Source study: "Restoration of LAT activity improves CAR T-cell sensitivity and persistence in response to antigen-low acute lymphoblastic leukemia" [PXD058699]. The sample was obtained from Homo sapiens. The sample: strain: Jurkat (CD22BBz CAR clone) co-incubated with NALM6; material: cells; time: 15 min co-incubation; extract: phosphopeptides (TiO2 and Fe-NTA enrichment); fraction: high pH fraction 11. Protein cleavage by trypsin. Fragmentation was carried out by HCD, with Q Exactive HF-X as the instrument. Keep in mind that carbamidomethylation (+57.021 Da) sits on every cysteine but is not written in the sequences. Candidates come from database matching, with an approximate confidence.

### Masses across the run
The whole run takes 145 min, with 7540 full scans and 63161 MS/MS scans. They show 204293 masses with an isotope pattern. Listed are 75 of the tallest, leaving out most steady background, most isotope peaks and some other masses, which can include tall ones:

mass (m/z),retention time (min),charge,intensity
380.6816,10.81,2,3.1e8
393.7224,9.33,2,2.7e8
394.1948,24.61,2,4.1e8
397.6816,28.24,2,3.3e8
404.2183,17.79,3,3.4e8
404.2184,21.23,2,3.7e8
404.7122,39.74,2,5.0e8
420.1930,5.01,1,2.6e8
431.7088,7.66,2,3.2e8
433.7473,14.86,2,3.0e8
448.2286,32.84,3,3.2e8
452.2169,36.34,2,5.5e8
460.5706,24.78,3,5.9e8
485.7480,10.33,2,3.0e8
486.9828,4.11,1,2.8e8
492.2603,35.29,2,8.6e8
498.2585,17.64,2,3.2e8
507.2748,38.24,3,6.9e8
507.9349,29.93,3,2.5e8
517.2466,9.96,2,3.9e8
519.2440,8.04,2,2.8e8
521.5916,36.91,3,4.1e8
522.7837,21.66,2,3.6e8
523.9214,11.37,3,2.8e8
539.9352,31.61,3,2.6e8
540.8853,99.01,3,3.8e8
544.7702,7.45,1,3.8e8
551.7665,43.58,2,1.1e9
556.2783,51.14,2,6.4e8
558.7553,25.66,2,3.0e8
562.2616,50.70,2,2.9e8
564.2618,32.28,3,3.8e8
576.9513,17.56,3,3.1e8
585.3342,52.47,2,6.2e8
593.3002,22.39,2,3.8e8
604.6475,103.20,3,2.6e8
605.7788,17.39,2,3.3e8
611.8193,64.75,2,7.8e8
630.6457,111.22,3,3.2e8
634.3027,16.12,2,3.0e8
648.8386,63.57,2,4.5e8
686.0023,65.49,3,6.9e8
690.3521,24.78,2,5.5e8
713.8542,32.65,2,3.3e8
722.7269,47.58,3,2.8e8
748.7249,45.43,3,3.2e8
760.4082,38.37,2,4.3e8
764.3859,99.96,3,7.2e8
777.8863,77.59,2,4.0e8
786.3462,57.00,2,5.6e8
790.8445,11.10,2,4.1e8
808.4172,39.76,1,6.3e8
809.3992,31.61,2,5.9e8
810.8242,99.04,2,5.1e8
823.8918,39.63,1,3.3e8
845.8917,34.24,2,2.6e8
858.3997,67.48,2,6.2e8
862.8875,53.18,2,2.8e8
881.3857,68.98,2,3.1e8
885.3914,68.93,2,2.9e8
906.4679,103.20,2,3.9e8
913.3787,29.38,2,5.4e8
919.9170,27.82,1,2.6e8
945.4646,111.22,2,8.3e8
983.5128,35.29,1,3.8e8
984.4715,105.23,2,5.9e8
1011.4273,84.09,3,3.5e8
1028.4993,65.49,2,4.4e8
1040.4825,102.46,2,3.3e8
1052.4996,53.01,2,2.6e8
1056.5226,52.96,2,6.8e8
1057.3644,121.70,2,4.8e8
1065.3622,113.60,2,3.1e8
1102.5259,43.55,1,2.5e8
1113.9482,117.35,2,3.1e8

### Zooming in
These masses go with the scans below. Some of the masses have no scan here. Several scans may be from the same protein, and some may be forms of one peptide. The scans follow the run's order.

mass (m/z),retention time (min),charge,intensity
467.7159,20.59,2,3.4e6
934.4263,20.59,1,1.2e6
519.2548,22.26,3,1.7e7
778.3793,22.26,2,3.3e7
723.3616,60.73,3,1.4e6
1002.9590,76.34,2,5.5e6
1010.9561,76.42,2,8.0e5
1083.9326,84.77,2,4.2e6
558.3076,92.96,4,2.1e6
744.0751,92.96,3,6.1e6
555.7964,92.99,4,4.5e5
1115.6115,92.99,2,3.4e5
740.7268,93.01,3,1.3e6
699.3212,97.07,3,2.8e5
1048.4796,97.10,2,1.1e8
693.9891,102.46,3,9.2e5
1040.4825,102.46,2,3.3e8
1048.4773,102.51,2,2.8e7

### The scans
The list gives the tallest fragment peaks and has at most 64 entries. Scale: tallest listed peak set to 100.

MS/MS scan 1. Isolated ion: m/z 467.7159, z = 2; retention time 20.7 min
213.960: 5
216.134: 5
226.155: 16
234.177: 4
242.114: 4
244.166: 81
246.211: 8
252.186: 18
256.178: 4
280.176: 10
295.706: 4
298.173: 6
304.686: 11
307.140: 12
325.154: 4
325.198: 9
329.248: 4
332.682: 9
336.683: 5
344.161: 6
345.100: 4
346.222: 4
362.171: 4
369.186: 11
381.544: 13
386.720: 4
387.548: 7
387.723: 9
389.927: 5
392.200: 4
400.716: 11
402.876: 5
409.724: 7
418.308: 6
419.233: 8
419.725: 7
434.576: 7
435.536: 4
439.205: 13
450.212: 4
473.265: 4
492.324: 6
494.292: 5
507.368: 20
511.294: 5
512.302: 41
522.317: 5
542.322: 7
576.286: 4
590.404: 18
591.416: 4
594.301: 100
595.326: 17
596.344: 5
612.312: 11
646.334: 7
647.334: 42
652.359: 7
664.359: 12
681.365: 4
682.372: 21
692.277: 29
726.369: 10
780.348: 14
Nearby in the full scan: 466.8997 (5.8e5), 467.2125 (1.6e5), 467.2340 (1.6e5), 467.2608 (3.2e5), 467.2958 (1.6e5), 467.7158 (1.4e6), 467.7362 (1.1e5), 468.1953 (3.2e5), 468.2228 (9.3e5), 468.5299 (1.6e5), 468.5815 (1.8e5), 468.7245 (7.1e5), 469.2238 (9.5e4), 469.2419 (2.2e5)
Best match: GPST[Phospho]PYTK[Label:2H(4)] [high, 95%]; alternatively GPS[Phospho]TPYTK[Label:2H(4)] [very low, 5%]
Source protein: SWI/SNF complex subunit SMARCC2 (SMARCC2, Q8TAQ2)
Ion assignments for the first candidate:
y2-H2O 234.18
b3 242.11
y2 252.19
y5-H3PO4^2 298.17
b4-H3PO4 325.15
y7^2 439.21
y4-H2O 494.29
y4 512.30
y6-H3PO4 682.37
y6 780.35

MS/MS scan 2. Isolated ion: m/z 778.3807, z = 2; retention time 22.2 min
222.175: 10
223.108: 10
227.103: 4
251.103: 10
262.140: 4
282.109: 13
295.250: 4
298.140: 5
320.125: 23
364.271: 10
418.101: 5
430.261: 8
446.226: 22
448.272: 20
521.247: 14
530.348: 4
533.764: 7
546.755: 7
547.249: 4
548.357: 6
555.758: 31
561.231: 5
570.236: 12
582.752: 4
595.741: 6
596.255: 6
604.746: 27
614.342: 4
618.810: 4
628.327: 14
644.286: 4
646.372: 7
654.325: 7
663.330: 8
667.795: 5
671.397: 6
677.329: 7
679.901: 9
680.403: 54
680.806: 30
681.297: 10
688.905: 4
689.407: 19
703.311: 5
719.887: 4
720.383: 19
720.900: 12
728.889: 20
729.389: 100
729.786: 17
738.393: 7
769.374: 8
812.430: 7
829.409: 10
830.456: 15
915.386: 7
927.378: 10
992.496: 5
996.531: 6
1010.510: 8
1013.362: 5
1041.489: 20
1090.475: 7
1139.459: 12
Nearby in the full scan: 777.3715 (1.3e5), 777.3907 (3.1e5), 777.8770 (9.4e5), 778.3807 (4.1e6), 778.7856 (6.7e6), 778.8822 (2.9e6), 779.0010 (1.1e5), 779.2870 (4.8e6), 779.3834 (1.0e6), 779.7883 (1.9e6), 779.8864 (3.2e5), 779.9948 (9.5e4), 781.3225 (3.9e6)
Best match: K[Label:2H(4)]R[Label:13C(6)]S[Phospho]PS[Phospho]PSPTPEAK[Label:2H(4)] [high, 90%]; alternatively K[Label:2H(4)]R[Label:13C(6)]S[Phospho]PSPS[Phospho]PTPEAK[Label:2H(4)] [very low, 5%]
Source protein: SWI/SNF complex subunit SMARCC2 (SMARCC2, Q8TAQ2)
Ion assignments for the first candidate:
y2 222.18
b2 295.25
internal PEA 298.14
b3-H3PO4 364.27
y4-H2O 430.26
y4 448.27
b11-H3PO4^2 618.81
b5-H3PO4 628.33
y6 646.37
b12-H3PO4^2 654.33
y12-H3PO4^2 663.33
b11^2 667.80
b12^2 703.31
prec-H3PO4^2 729.39
prec-H2O^2 769.37
y8 830.46
y10-H3PO4 996.53
b9-H3PO4 1010.51
b9-H2O 1090.48

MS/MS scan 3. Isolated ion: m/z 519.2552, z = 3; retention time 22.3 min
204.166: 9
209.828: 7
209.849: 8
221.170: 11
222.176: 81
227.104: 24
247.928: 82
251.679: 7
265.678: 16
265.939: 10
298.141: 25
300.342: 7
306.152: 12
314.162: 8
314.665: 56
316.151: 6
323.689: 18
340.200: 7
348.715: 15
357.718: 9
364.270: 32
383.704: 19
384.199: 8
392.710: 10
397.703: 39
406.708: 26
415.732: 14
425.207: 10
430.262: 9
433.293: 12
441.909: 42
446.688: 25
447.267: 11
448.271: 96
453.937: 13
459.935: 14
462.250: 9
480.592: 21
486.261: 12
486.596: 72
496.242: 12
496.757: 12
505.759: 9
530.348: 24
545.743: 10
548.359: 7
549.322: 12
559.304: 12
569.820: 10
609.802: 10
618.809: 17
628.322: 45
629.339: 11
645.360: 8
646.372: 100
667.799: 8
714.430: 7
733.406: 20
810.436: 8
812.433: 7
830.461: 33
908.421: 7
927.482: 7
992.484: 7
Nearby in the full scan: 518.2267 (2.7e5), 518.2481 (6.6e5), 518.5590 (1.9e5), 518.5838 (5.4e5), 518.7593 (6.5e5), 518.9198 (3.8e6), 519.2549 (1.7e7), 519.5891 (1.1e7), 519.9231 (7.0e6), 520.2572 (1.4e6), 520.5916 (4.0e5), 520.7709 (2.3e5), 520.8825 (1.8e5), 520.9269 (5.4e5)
The same neutral mass as scan 2, in a different charge state and at about the same time. The peaks in common include scan 2's b11^2, y2, y4, y6 and y8.
Best match: K[Label:2H(4)]R[Label:13C(6)]S[Phospho]PS[Phospho]PSPTPEAK[Label:2H(4)] [very high, 99%]
Source protein: SWI/SNF complex subunit SMARCC2 (SMARCC2, Q8TAQ2)
Ion assignments:
y2-H2O 204.17
y2 222.18
internal PE 227.10
internal PEA 298.14
b5-H3PO4^2 314.67
y6^2 323.69
b3-H3PO4 364.27
b7-H3PO4^2 406.71
y8^2 415.73
internal PTPE 425.21
y4-H2O 430.26
b7-H2O^2 446.69
y4 448.27
b3 462.25
prec-H3PO4^3 486.60
internal PTPEA 496.24
b9-H3PO4^2 505.76
b9-H2O^2 545.74
y5 549.32
b4 559.30
b11-H3PO4^2 618.81
b5-H3PO4 628.32
y6-NH3 629.34
y6 646.37
b11^2 667.80
y7 733.41
y8-H2O 812.43
y8 830.46

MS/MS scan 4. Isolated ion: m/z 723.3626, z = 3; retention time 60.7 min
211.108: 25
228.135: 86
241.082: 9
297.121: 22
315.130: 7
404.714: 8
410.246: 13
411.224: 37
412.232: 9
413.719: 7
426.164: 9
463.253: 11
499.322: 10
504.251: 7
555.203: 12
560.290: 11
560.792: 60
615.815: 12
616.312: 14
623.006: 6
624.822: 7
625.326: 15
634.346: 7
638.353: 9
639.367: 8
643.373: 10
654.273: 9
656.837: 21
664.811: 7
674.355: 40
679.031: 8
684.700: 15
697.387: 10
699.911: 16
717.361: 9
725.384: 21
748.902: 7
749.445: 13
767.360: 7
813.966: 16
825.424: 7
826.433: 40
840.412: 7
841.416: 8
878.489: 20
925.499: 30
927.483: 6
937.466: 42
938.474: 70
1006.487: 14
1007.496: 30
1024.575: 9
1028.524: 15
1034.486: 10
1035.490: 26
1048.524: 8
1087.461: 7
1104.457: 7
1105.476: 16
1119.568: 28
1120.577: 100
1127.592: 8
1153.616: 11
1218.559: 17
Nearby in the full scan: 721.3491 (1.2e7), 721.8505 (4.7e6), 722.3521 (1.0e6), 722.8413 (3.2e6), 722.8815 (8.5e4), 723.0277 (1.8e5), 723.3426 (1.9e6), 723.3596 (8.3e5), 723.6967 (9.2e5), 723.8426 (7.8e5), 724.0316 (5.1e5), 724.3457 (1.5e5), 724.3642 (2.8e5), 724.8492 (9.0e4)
Best match: EGQEEVLK[Label:2H(4)]EVVES[Phospho]EGER[Label:13C(6)]K[Label:2H(4)] [very high, 99%]
Source protein: SWI/SNF complex subunit SMARCC2 (SMARCC2, Q8TAQ2)
Ion assignments:
b3-H2O 297.12
b3 315.13
y7-H3PO4^2 413.72
b4-H2O 426.16
y8-H3PO4^2 463.25
y4 499.32
b5-H2O 555.20
y11-H3PO4^2 643.37
b6-H2O 654.27
y6-H3PO4 697.39
y12-H3PO4^2 699.91
prec-H2O^3 717.36
y12^2 748.90
y13-H3PO4^2 749.45
b7-H2O 767.36
y14-H3PO4^2 813.97
y7-H3PO4 826.43
y15-H3PO4^2 878.49
y8-H3PO4 925.50
y15^2 927.48
y9-H3PO4 1024.58
b9-H2O 1028.52
b10-H2O 1127.59
y10-H3PO4 1153.62

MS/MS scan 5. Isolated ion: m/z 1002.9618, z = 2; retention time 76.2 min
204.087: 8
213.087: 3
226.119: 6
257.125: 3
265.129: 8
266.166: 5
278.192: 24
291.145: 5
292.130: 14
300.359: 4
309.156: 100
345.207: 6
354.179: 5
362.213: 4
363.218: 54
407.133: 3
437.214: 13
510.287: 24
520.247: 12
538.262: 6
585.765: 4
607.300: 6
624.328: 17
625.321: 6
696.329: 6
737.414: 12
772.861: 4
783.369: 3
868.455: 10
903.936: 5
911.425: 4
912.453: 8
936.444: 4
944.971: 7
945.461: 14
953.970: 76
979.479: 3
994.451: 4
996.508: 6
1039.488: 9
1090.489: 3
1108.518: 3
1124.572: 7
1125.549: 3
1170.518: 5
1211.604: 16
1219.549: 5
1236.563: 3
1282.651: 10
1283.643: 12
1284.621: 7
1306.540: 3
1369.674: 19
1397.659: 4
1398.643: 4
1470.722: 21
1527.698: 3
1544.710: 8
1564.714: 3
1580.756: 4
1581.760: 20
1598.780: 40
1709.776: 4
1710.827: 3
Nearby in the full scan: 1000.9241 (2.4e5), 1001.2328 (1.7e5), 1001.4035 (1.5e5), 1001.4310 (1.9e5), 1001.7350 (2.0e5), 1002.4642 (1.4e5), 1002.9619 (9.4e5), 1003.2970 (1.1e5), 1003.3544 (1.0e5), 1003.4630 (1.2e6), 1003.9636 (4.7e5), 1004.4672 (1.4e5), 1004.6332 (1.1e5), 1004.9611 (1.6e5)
Best match: T[Phospho]PQQTSASQQMLNFPDK[Label:2H(4)] [very high, 99%]
Source protein: SWI/SNF complex subunit SMARCC2 (SMARCC2, Q8TAQ2)
Ion assignments:
internal PD 213.09
internal PQ 226.12
internal QQ 257.13
y2 266.17
b3-H3PO4 309.16
y3-H2O 345.21
internal PQQ 354.18
y3 363.22
b3 407.13
b4-H3PO4 437.21
y4 510.29
b5-H3PO4 538.26
y5-NH3 607.30
y5 624.33
b7-H3PO4 696.33
y6 737.41
b8-H3PO4 783.37
y7 868.46
y16-NH3^2 903.94
b9-H3PO4 911.43
y16^2 912.45
prec-H3PO4^2 953.97
y8-NH3 979.48
prec-NH3^2 994.45
y8 996.51
b10-H3PO4 1039.49
y9 1124.57
b11-H3PO4 1170.52
y10 1211.60
y11 1282.65
y12 1369.67
b13-H3PO4 1397.66
y13 1470.72
b14-H3PO4 1544.71
y14-H2O 1580.76
y14-NH3 1581.76
y14 1598.78

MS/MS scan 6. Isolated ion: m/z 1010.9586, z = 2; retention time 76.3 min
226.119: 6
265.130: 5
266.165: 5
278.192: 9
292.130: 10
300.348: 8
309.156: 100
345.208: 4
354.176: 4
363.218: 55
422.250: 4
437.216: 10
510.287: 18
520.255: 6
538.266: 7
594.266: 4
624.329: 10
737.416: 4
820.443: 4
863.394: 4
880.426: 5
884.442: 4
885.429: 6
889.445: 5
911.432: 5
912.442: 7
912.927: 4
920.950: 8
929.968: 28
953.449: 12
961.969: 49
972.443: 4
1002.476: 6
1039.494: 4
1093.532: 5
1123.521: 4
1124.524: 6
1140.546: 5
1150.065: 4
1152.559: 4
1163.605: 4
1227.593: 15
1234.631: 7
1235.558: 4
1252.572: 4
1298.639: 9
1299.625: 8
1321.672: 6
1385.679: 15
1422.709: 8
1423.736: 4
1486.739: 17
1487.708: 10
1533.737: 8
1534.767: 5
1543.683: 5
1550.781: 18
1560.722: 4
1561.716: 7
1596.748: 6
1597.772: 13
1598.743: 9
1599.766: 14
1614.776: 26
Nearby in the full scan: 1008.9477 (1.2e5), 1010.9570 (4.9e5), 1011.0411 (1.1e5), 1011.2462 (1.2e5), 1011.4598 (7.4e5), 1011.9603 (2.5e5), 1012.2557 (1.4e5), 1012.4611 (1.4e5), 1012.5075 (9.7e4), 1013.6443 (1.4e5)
Compared with scan 5, this peptide measures about 15.99 Da heavier. Shared peaks include scan 5's y2, y3, y4, y5 and y6. Shifted by that mass: that scan's y7 to 884.44, y10 to 1227.59, y11 to 1298.64, y12 to 1385.68, y14 to 1614.78.
Best match: T[Phospho]PQQTSASQQM[Oxidation]LNFPDK[Label:2H(4)] [very high, 99%]
Source protein: SWI/SNF complex subunit SMARCC2 (SMARCC2, Q8TAQ2)
Ion assignments:
internal PQ 226.12
y2 266.17
b3-H3PO4 309.16
y3-H2O 345.21
internal PQQ 354.18
y3 363.22
b4-H3PO4 437.22
y4 510.29
b5-H3PO4 538.27
y5 624.33
y6 737.42
y7 884.44
b9-H3PO4 911.43
prec-H3PO4^2 961.97
b10-H3PO4 1039.49
y10-CH4SO 1163.61
y10 1227.59
y11-CH4SO 1234.63
y11 1298.64
y12-CH4SO 1321.67
y12 1385.68
y14-CH4SO 1550.78
b14-H3PO4 1560.72
b14-H3PO4 M+1 1561.72
y14 1614.78

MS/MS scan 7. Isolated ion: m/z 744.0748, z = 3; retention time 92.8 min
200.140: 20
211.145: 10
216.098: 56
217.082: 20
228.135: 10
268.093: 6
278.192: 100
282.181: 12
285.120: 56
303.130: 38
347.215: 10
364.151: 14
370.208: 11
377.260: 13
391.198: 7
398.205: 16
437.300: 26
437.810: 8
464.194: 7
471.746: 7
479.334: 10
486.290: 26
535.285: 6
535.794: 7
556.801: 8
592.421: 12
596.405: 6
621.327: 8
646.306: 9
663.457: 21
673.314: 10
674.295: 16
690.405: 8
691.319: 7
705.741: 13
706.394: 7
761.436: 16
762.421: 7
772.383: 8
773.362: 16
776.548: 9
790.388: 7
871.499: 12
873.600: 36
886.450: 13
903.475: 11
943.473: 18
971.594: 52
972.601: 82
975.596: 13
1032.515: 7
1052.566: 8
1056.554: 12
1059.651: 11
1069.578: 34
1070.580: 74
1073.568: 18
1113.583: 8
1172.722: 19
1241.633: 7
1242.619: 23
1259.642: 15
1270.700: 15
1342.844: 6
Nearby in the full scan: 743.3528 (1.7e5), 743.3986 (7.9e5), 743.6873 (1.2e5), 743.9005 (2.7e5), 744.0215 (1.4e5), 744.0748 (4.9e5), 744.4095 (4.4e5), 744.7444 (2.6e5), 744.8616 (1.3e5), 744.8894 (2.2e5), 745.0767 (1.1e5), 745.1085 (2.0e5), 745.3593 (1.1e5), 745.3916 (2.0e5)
Best match: QVYYHVLGLGEPLALK[Label:2H(4)]S[Phospho]PR[Label:13C(6)] [very high, 99%]
Source protein: Nurim (NRM, Q8IXM6)
Ion assignments:
a2 200.14
internal PL 211.15
b2 228.14
y2 278.19
internal PLA 282.18
y3-H3PO4 347.22
b3 391.20
y8-H3PO4^2 437.30
internal YYH 464.19
b8-H2O^2 471.75
y4-H3PO4 479.33
y8^2 486.29
b10-H2O^2 556.80
y5-H3PO4 592.42
b11-H2O^2 621.33
y6-H3PO4 663.46
b5-H2O 673.31
b5-NH3 674.30
b5 691.32
y6 761.44
b6-H2O 772.38
b6-NH3 773.36
y7-H3PO4 776.55
b6 790.39
y8-H3PO4 873.60
b7-NH3 886.45
b7 903.48
b8-NH3 943.47
b9-NH3 1056.55
y10-H3PO4 1059.65
b9 1073.57
b10-NH3 1113.58
b11-H2O 1241.63
b11-NH3 1242.62
b11 1259.64
y13-H3PO4 1342.84

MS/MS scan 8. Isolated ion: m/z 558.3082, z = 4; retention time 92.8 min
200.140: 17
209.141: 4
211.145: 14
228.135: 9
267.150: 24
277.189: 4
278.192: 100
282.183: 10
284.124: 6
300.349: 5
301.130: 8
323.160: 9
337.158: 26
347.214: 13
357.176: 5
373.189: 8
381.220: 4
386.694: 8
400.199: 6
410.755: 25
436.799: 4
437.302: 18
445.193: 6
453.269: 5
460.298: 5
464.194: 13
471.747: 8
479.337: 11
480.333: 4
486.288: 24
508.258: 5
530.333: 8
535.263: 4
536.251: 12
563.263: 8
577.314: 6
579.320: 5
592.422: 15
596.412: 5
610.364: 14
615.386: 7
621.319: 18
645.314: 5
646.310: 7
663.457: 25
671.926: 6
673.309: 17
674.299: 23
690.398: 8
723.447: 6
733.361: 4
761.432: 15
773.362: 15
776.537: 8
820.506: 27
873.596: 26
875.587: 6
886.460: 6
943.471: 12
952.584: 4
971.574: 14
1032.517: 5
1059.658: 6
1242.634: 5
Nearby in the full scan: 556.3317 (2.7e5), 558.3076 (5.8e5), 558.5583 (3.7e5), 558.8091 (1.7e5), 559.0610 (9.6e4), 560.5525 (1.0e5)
The same neutral mass as scan 7, in a different charge state and at about the same time. Recurring here: that scan's b2, y2, y6 and y8^2.
Best match: QVYYHVLGLGEPLALK[Label:2H(4)]S[Phospho]PR[Label:13C(6)] [very high, 99%]
Source protein: Nurim (NRM, Q8IXM6)
Ion assignments:
a2 200.14
internal PL 211.15
b2 228.14
y2 278.19
internal PLA 282.18
internal GEP 284.12
internal YH 301.13
b5-H2O^2 337.16
y3-H3PO4 347.21
internal GLGE 357.18
b3-H2O 373.19
y6^2 381.22
b6-H2O^2 386.69
internal YHV 400.20
y8-H3PO4^2 437.30
y3 445.19
internal YYH 464.19
b8-H2O^2 471.75
y4-H3PO4 479.34
y8^2 486.29
y10-H3PO4^2 530.33
b4-H2O 536.25
internal VYYH 563.26
y4 577.31
y10^2 579.32
y5-H3PO4 592.42
y12-H3PO4^2 615.39
b11-H2O^2 621.32
y6-H3PO4 663.46
y13-H3PO4^2 671.93
b5-H2O 673.31
b5-NH3 674.30
y5 690.40
y6 761.43
b6-NH3 773.36
y7-H3PO4 776.54
y8-H3PO4 873.60
b7-NH3 886.46
b8-NH3 943.47
y8 971.57
y10-H3PO4 1059.66
b11-NH3 1242.63

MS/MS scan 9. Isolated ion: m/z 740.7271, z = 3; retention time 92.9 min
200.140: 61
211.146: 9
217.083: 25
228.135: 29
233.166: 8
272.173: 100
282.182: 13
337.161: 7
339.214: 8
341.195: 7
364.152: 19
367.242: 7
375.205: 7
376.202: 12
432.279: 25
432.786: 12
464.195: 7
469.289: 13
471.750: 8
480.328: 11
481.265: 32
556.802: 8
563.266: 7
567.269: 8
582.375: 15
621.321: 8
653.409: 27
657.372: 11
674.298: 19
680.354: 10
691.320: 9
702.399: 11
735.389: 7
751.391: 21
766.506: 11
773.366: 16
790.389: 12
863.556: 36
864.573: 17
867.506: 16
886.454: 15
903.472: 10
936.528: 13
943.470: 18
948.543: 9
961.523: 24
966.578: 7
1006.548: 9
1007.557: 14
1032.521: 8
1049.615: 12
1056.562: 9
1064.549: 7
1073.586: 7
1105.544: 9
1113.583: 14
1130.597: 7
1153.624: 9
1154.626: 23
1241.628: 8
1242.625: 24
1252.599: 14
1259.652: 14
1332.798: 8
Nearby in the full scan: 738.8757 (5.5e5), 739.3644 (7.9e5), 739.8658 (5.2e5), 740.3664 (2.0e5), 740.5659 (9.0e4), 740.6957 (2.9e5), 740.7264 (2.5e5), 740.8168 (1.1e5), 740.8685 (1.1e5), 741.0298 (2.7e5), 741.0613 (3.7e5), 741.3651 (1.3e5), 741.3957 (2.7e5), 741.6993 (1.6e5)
Compared with scan 7, this peptide measures about 10.04 Da lighter. The peaks in common include that scan's b2, b5, b6, b7, b9 and b11. Moved by the same mass, divided by the ion's charge: that scan's y6 to 751.39, y8^2 to 481.27.
Best match: QVYYHVLGLGEPLALKS[Phospho]PR [very high, 99%]
Source protein: Nurim (NRM, Q8IXM6)
Ion assignments:
a2 200.14
internal PL 211.15
b2 228.14
y2 272.17
internal PLA 282.18
b5-H2O^2 337.16
y3-H3PO4 341.20
y6^2 376.20
y8-H3PO4^2 432.28
internal YYH 464.20
y4-H3PO4 469.29
b8-H2O^2 471.75
y8^2 481.27
b10-H2O^2 556.80
internal VYYH 563.27
y4 567.27
y5-H3PO4 582.38
b11-H2O^2 621.32
y6-H3PO4 653.41
b5-NH3 674.30
y5 680.35
b5 691.32
b13^2 735.39
y6 751.39
y7-H3PO4 766.51
b6-NH3 773.37
b6 790.39
y8-H3PO4 863.56
b7-NH3 886.45
b7 903.47
b8-NH3 943.47
y8 961.52
y10-H3PO4 1049.62
b9-NH3 1056.56
b9 1073.59
b10-NH3 1113.58
b10 1130.60
b11-H2O 1241.63
b11-NH3 1242.63
b11 1259.65
y13-H3PO4 1332.80

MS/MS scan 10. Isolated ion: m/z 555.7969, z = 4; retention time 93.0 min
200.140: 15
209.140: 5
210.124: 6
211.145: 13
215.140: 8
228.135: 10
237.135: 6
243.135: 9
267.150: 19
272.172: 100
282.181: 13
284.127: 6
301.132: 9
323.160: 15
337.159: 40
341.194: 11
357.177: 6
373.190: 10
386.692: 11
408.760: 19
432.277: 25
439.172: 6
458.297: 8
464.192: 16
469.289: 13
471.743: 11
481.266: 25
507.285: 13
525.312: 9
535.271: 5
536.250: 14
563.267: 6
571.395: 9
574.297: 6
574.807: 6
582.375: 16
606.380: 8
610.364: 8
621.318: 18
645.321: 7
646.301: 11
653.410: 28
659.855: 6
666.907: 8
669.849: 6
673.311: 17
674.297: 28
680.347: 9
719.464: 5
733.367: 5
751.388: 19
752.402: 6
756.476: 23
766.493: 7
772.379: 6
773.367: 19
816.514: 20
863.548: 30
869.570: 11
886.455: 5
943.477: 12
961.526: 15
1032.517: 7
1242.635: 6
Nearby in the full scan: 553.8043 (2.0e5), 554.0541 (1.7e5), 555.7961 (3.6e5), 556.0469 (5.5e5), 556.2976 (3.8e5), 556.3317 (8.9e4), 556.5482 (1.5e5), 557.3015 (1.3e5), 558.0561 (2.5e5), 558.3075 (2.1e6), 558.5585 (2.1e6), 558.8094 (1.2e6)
The same neutral mass as scan 9, in a different charge state and at about the same time. Shared peaks include that scan's b2, y2, y5, y6, y8 and y8^2.
Best match: QVYYHVLGLGEPLALKS[Phospho]PR [very high, 99%]
Source protein: Nurim (NRM, Q8IXM6)
Ion assignments:
a2 200.14
internal HV-CO 209.14
b2-H2O 210.12
internal PL 211.15
b2 228.14
internal HV 237.14
y2 272.17
internal PLA 282.18
internal GEP 284.13
internal YH 301.13
b5-H2O^2 337.16
y3-H3PO4 341.19
internal GLGE 357.18
b3-H2O 373.19
b6-H2O^2 386.69
y8-H3PO4^2 432.28
y3 439.17
internal YYH 464.19
y4-H3PO4 469.29
b8-H2O^2 471.74
y8^2 481.27
y10-H3PO4^2 525.31
b4-H2O 536.25
y10^2 574.30
y5-H3PO4 582.38
y12-H3PO4^2 610.36
b11-H2O^2 621.32
y6-H3PO4 653.41
y13-H3PO4^2 666.91
b12-H2O^2 669.85
b5-H2O 673.31
b5-NH3 674.30
y5 680.35
y6 751.39
y7-H3PO4 766.49
b6-H2O 772.38
b6-NH3 773.37
y8-H3PO4 863.55
b7-NH3 886.46
b8-NH3 943.48
y8 961.53

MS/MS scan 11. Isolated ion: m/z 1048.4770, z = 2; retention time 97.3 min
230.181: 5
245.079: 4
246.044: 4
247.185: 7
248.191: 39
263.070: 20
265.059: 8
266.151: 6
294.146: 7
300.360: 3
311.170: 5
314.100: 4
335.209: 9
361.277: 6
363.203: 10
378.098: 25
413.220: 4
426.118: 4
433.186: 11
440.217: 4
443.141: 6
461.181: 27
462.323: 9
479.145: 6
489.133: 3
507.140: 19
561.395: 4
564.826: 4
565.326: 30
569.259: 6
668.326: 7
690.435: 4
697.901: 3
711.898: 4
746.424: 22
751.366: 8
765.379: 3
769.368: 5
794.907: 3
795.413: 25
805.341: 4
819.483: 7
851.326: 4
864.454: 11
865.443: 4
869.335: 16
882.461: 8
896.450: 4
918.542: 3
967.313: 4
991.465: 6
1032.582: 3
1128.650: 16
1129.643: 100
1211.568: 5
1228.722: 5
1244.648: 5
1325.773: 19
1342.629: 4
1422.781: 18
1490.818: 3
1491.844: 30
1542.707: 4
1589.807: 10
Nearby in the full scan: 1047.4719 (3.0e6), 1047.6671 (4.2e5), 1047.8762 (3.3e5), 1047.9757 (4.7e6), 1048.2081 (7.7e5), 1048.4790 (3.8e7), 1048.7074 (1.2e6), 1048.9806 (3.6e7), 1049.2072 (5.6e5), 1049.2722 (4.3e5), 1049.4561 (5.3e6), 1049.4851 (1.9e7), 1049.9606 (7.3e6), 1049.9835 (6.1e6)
Best match: DM[Oxidation]DEPS[Phospho]PVPNVEEVTLPK[Label:2H(4)] [very high, 99%]
Source protein: SWI/SNF complex subunit SMARCC2 (SMARCC2, Q8TAQ2)
Ion assignments:
y2-H2O 230.18
internal DE 245.08
y2 248.19
b2 263.07
internal PS[Phospho] 265.06
internal VPN 311.17
b3-CH4SO 314.10
y3 361.28
b3 378.10
internal PNVE 440.22
b4-CH4SO 443.14
internal PS[Phospho]PV 461.18
y4 462.32
a4 479.15
b4-H2O 489.13
b4 507.14
y5 561.40
y10^2 565.33
internal PNVEE 569.26
internal PNVEEV 668.33
y6 690.44
y13-H3PO4^2 697.90
y14-H3PO4^2 746.42
y14^2 795.41
y7 819.48
b8-H3PO4 869.34
y8 918.54
b8 967.31
y9 1032.58
y10 1129.64
y11 1228.72
y12 1325.77
y14-H3PO4 1491.84
y14 1589.81

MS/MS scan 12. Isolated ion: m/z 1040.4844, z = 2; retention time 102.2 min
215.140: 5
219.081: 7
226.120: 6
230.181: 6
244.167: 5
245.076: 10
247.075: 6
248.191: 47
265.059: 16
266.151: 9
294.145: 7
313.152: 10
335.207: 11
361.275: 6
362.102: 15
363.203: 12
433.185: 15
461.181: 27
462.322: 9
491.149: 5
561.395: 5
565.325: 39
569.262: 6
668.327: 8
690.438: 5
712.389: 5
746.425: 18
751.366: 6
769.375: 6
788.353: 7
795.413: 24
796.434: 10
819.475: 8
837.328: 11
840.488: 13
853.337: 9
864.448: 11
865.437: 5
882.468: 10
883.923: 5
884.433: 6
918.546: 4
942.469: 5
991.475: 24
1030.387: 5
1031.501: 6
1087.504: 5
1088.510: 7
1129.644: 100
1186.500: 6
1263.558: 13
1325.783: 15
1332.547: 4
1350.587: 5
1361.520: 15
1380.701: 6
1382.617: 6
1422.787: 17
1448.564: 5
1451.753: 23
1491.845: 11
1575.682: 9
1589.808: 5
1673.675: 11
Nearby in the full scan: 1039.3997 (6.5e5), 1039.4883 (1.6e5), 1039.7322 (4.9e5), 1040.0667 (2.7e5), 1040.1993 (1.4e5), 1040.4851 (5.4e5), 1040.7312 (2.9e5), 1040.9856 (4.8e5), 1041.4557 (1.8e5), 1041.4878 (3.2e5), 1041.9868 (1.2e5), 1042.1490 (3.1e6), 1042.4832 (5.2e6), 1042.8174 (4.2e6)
Relative to scan 11, the neutral mass is about 15.99 Da lighter. The peaks in common include scan 11's y5, y6, y7, y8, y10, y10^2, y14 and y14^2. Moved by the same mass: that scan's b4 to 491.15.
Best match: DMDEPS[Phospho]PVPNVEEVTLPK[Label:2H(4)] [very high, 99%]
Source protein: SWI/SNF complex subunit SMARCC2 (SMARCC2, Q8TAQ2)
Ion assignments:
internal TL 215.14
a2 219.08
y2-H2O 230.18
internal DE 245.08
b2 247.08
y2 248.19
internal PS[Phospho] 265.06
y3 361.28
b3 362.10
internal PS[Phospho]PV 461.18
y4 462.32
b4 491.15
y5 561.40
y10^2 565.33
internal PNVEE 569.26
internal PNVEEV 668.33
y6 690.44
y14-H3PO4^2 746.43
y14^2 795.41
y7 819.48
b8-H3PO4 853.34
y8 918.55
y10 1129.64
y14-H3PO4 1491.85
y14 1589.81

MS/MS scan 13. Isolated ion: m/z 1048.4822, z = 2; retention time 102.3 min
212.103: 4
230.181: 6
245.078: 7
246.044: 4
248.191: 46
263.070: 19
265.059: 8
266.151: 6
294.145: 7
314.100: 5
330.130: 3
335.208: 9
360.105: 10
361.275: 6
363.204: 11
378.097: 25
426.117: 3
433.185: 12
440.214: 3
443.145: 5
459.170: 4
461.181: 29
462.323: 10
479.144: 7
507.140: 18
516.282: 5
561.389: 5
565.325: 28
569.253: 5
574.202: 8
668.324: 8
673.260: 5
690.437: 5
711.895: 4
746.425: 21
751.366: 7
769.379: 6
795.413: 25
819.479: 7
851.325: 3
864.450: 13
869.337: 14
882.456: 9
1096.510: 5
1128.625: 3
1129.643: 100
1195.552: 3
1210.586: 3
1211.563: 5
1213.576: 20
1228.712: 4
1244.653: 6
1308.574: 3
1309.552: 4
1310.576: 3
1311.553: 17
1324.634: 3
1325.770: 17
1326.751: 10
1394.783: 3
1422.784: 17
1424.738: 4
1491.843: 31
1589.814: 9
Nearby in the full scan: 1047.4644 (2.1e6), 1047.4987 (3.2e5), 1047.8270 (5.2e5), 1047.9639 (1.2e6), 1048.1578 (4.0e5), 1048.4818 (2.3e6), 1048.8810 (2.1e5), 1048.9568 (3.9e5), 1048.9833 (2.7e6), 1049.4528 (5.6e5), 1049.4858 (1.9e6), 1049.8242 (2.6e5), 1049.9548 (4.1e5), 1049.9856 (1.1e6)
Same precursor as scan 11, but 5 min later. Shared peaks include that scan's y6, y7, y10, y10^2, y11, y12, y14 and y14^2.
Best match: DM[Oxidation]DEPS[Phospho]PVPNVEEVTLPK[Label:2H(4)] [very high, 99%]
Source protein: SWI/SNF complex subunit SMARCC2 (SMARCC2, Q8TAQ2)
Ion assignments:
internal PN 212.10
y2-H2O 230.18
internal DE 245.08
y2 248.19
b2 263.07
internal PS[Phospho] 265.06
b3-CH4SO 314.10
y3 361.28
b3 378.10
internal PNVE 440.21
b4-CH4SO 443.15
internal PS[Phospho]PV 461.18
y4 462.32
a4 479.14
b4 507.14
y5 561.39
y10^2 565.33
internal PNVEEV 668.32
y6 690.44
y14-H3PO4^2 746.43
y14^2 795.41
y7 819.48
b8-H3PO4 869.34
y10 1129.64
y11 1228.71
y12 1325.77
y13-H3PO4 1394.78
y14-H3PO4 1491.84
y14 1589.81

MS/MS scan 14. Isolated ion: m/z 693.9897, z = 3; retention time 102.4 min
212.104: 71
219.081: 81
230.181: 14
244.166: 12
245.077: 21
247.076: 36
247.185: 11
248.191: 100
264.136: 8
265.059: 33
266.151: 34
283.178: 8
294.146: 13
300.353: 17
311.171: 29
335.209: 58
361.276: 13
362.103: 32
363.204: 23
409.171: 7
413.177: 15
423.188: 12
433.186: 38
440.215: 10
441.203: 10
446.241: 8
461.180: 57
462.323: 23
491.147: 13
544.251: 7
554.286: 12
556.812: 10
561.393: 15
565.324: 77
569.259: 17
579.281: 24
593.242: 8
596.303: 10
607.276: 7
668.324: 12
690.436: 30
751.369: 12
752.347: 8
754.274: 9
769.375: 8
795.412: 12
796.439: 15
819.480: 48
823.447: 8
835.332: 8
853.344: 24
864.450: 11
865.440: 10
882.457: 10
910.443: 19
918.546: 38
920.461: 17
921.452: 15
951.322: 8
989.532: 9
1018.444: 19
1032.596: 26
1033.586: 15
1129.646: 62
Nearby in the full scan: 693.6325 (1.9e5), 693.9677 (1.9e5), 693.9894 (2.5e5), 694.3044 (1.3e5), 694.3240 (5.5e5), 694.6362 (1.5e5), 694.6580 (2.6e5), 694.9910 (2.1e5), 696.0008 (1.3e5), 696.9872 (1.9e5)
Same neutral mass as scan 12, at another charge and at about the same time. The peaks in common include that scan's y4, y5, y6, y7, y8, y10, y10^2 and y14^2.
Best match: DMDEPS[Phospho]PVPNVEEVTLPK[Label:2H(4)] [very high, 99%]
Source protein: SWI/SNF complex subunit SMARCC2 (SMARCC2, Q8TAQ2)
Ion assignments:
internal PN 212.10
a2 219.08
y2-H2O 230.18
internal DE 245.08
b2 247.08
y2 248.19
internal PS[Phospho] 265.06
internal VPN 311.17
y3 361.28
b3 362.10
internal PNVE 440.22
internal PS[Phospho]PV 461.18
y4 462.32
b4 491.15
y10-NH3^2 556.81
y5 561.39
y10^2 565.32
internal PNVEE 569.26
internal PNVEEV 668.32
y6 690.44
b7-H3PO4 754.27
y14^2 795.41
y7 819.48
b8-H3PO4 853.34
y8 918.55
b8 951.32
y9 1032.60
y10 1129.65

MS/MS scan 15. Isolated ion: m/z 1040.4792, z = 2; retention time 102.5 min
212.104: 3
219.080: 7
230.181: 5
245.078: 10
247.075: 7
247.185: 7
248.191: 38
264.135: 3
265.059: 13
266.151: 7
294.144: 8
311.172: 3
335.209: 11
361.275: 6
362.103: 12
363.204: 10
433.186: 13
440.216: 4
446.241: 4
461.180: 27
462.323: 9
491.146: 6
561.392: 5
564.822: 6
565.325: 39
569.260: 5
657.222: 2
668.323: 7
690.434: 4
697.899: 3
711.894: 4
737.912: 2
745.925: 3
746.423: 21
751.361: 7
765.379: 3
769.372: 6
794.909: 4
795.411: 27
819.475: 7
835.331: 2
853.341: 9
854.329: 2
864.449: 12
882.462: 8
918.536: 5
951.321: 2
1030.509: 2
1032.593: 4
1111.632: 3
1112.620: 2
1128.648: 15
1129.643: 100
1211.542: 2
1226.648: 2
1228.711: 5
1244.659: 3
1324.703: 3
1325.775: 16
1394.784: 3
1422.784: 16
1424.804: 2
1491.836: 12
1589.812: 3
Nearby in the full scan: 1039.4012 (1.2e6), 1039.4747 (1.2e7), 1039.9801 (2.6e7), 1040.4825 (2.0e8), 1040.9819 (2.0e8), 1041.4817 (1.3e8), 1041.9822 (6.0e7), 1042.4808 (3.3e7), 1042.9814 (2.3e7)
The same neutral mass as scan 14, at another charge and at about the same time. Recurring here: that scan's y4, y5, y6, y7, y9, y10, y10^2 and y14^2.
Best match: DMDEPS[Phospho]PVPNVEEVTLPK[Label:2H(4)] [very high, 99%]
Source protein: SWI/SNF complex subunit SMARCC2 (SMARCC2, Q8TAQ2)
Ion assignments:
internal PN 212.10
a2 219.08
y2-H2O 230.18
internal DE 245.08
b2 247.08
y2 248.19
internal PS[Phospho] 265.06
internal VPN 311.17
y3 361.28
b3 362.10
internal PNVE 440.22
internal PS[Phospho]PV 461.18
y4 462.32
b4 491.15
y5 561.39
y10^2 565.33
internal PNVEE 569.26
b6-H3PO4 657.22
internal PNVEEV 668.32
y6 690.43
y13-H3PO4^2 697.90
y14-H3PO4^2 746.42
y14^2 795.41
y7 819.48
b8-H3PO4 853.34
b8 951.32
y9 1032.59
y10-H2O 1111.63
y10-NH3 1112.62
y10 1129.64
y11 1228.71
y12 1325.78
y13-H3PO4 1394.78
y14-H3PO4 1491.84
y14 1589.81

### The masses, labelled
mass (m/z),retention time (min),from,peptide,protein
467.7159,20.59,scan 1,GPST[Phospho]PYTK[Label:2H(4)] (site uncertain),SMARCC2
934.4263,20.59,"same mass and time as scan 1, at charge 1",GPST[Phospho]PYTK[Label:2H(4)] (site uncertain),SMARCC2
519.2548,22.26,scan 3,K[Label:2H(4)]R[Label:13C(6)]S[Phospho]PS[Phospho]PSPTPEAK[Label:2H(4)],SMARCC2
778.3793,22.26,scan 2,K[Label:2H(4)]R[Label:13C(6)]S[Phospho]PS[Phospho]PSPTPEAK[Label:2H(4)] (site uncertain),SMARCC2
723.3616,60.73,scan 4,EGQEEVLK[Label:2H(4)]EVVES[Phospho]EGER[Label:13C(6)]K[Label:2H(4)],SMARCC2
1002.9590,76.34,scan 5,T[Phospho]PQQTSASQQMLNFPDK[Label:2H(4)],SMARCC2
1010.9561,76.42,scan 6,T[Phospho]PQQTSASQQM[Oxidation]LNFPDK[Label:2H(4)],SMARCC2
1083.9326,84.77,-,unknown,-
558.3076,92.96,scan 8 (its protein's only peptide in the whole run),QVYYHVLGLGEPLALK[Label:2H(4)]S[Phospho]PR[Label:13C(6)],NRM (rests on one peptide)
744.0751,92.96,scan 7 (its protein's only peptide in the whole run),QVYYHVLGLGEPLALK[Label:2H(4)]S[Phospho]PR[Label:13C(6)],NRM (rests on one peptide)
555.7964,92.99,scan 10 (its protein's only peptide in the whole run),QVYYHVLGLGEPLALKS[Phospho]PR,NRM (rests on one peptide)
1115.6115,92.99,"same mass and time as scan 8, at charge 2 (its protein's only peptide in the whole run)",QVYYHVLGLGEPLALK[Label:2H(4)]S[Phospho]PR[Label:13C(6)],NRM (rests on one peptide)
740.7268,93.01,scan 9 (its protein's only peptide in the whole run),QVYYHVLGLGEPLALKS[Phospho]PR,NRM (rests on one peptide)
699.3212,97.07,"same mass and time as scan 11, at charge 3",DM[Oxidation]DEPS[Phospho]PVPNVEEVTLPK[Label:2H(4)],SMARCC2
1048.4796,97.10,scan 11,DM[Oxidation]DEPS[Phospho]PVPNVEEVTLPK[Label:2H(4)],SMARCC2
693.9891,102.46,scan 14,DMDEPS[Phospho]PVPNVEEVTLPK[Label:2H(4)],SMARCC2
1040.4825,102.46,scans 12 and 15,DMDEPS[Phospho]PVPNVEEVTLPK[Label:2H(4)],SMARCC2
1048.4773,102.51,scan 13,DM[Oxidation]DEPS[Phospho]PVPNVEEVTLPK[Label:2H(4)],SMARCC2

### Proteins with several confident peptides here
- Scans 1, 2, 3, 4, 5, 6, 11, 12, 13, 14 and 15: 5 peptides of SWI/SNF complex subunit SMARCC2 (SMARCC2, Q8TAQ2). These scans cover residues 300-312, 319-326, 342-359, 548-564 and 829-846 of its 1214 residues.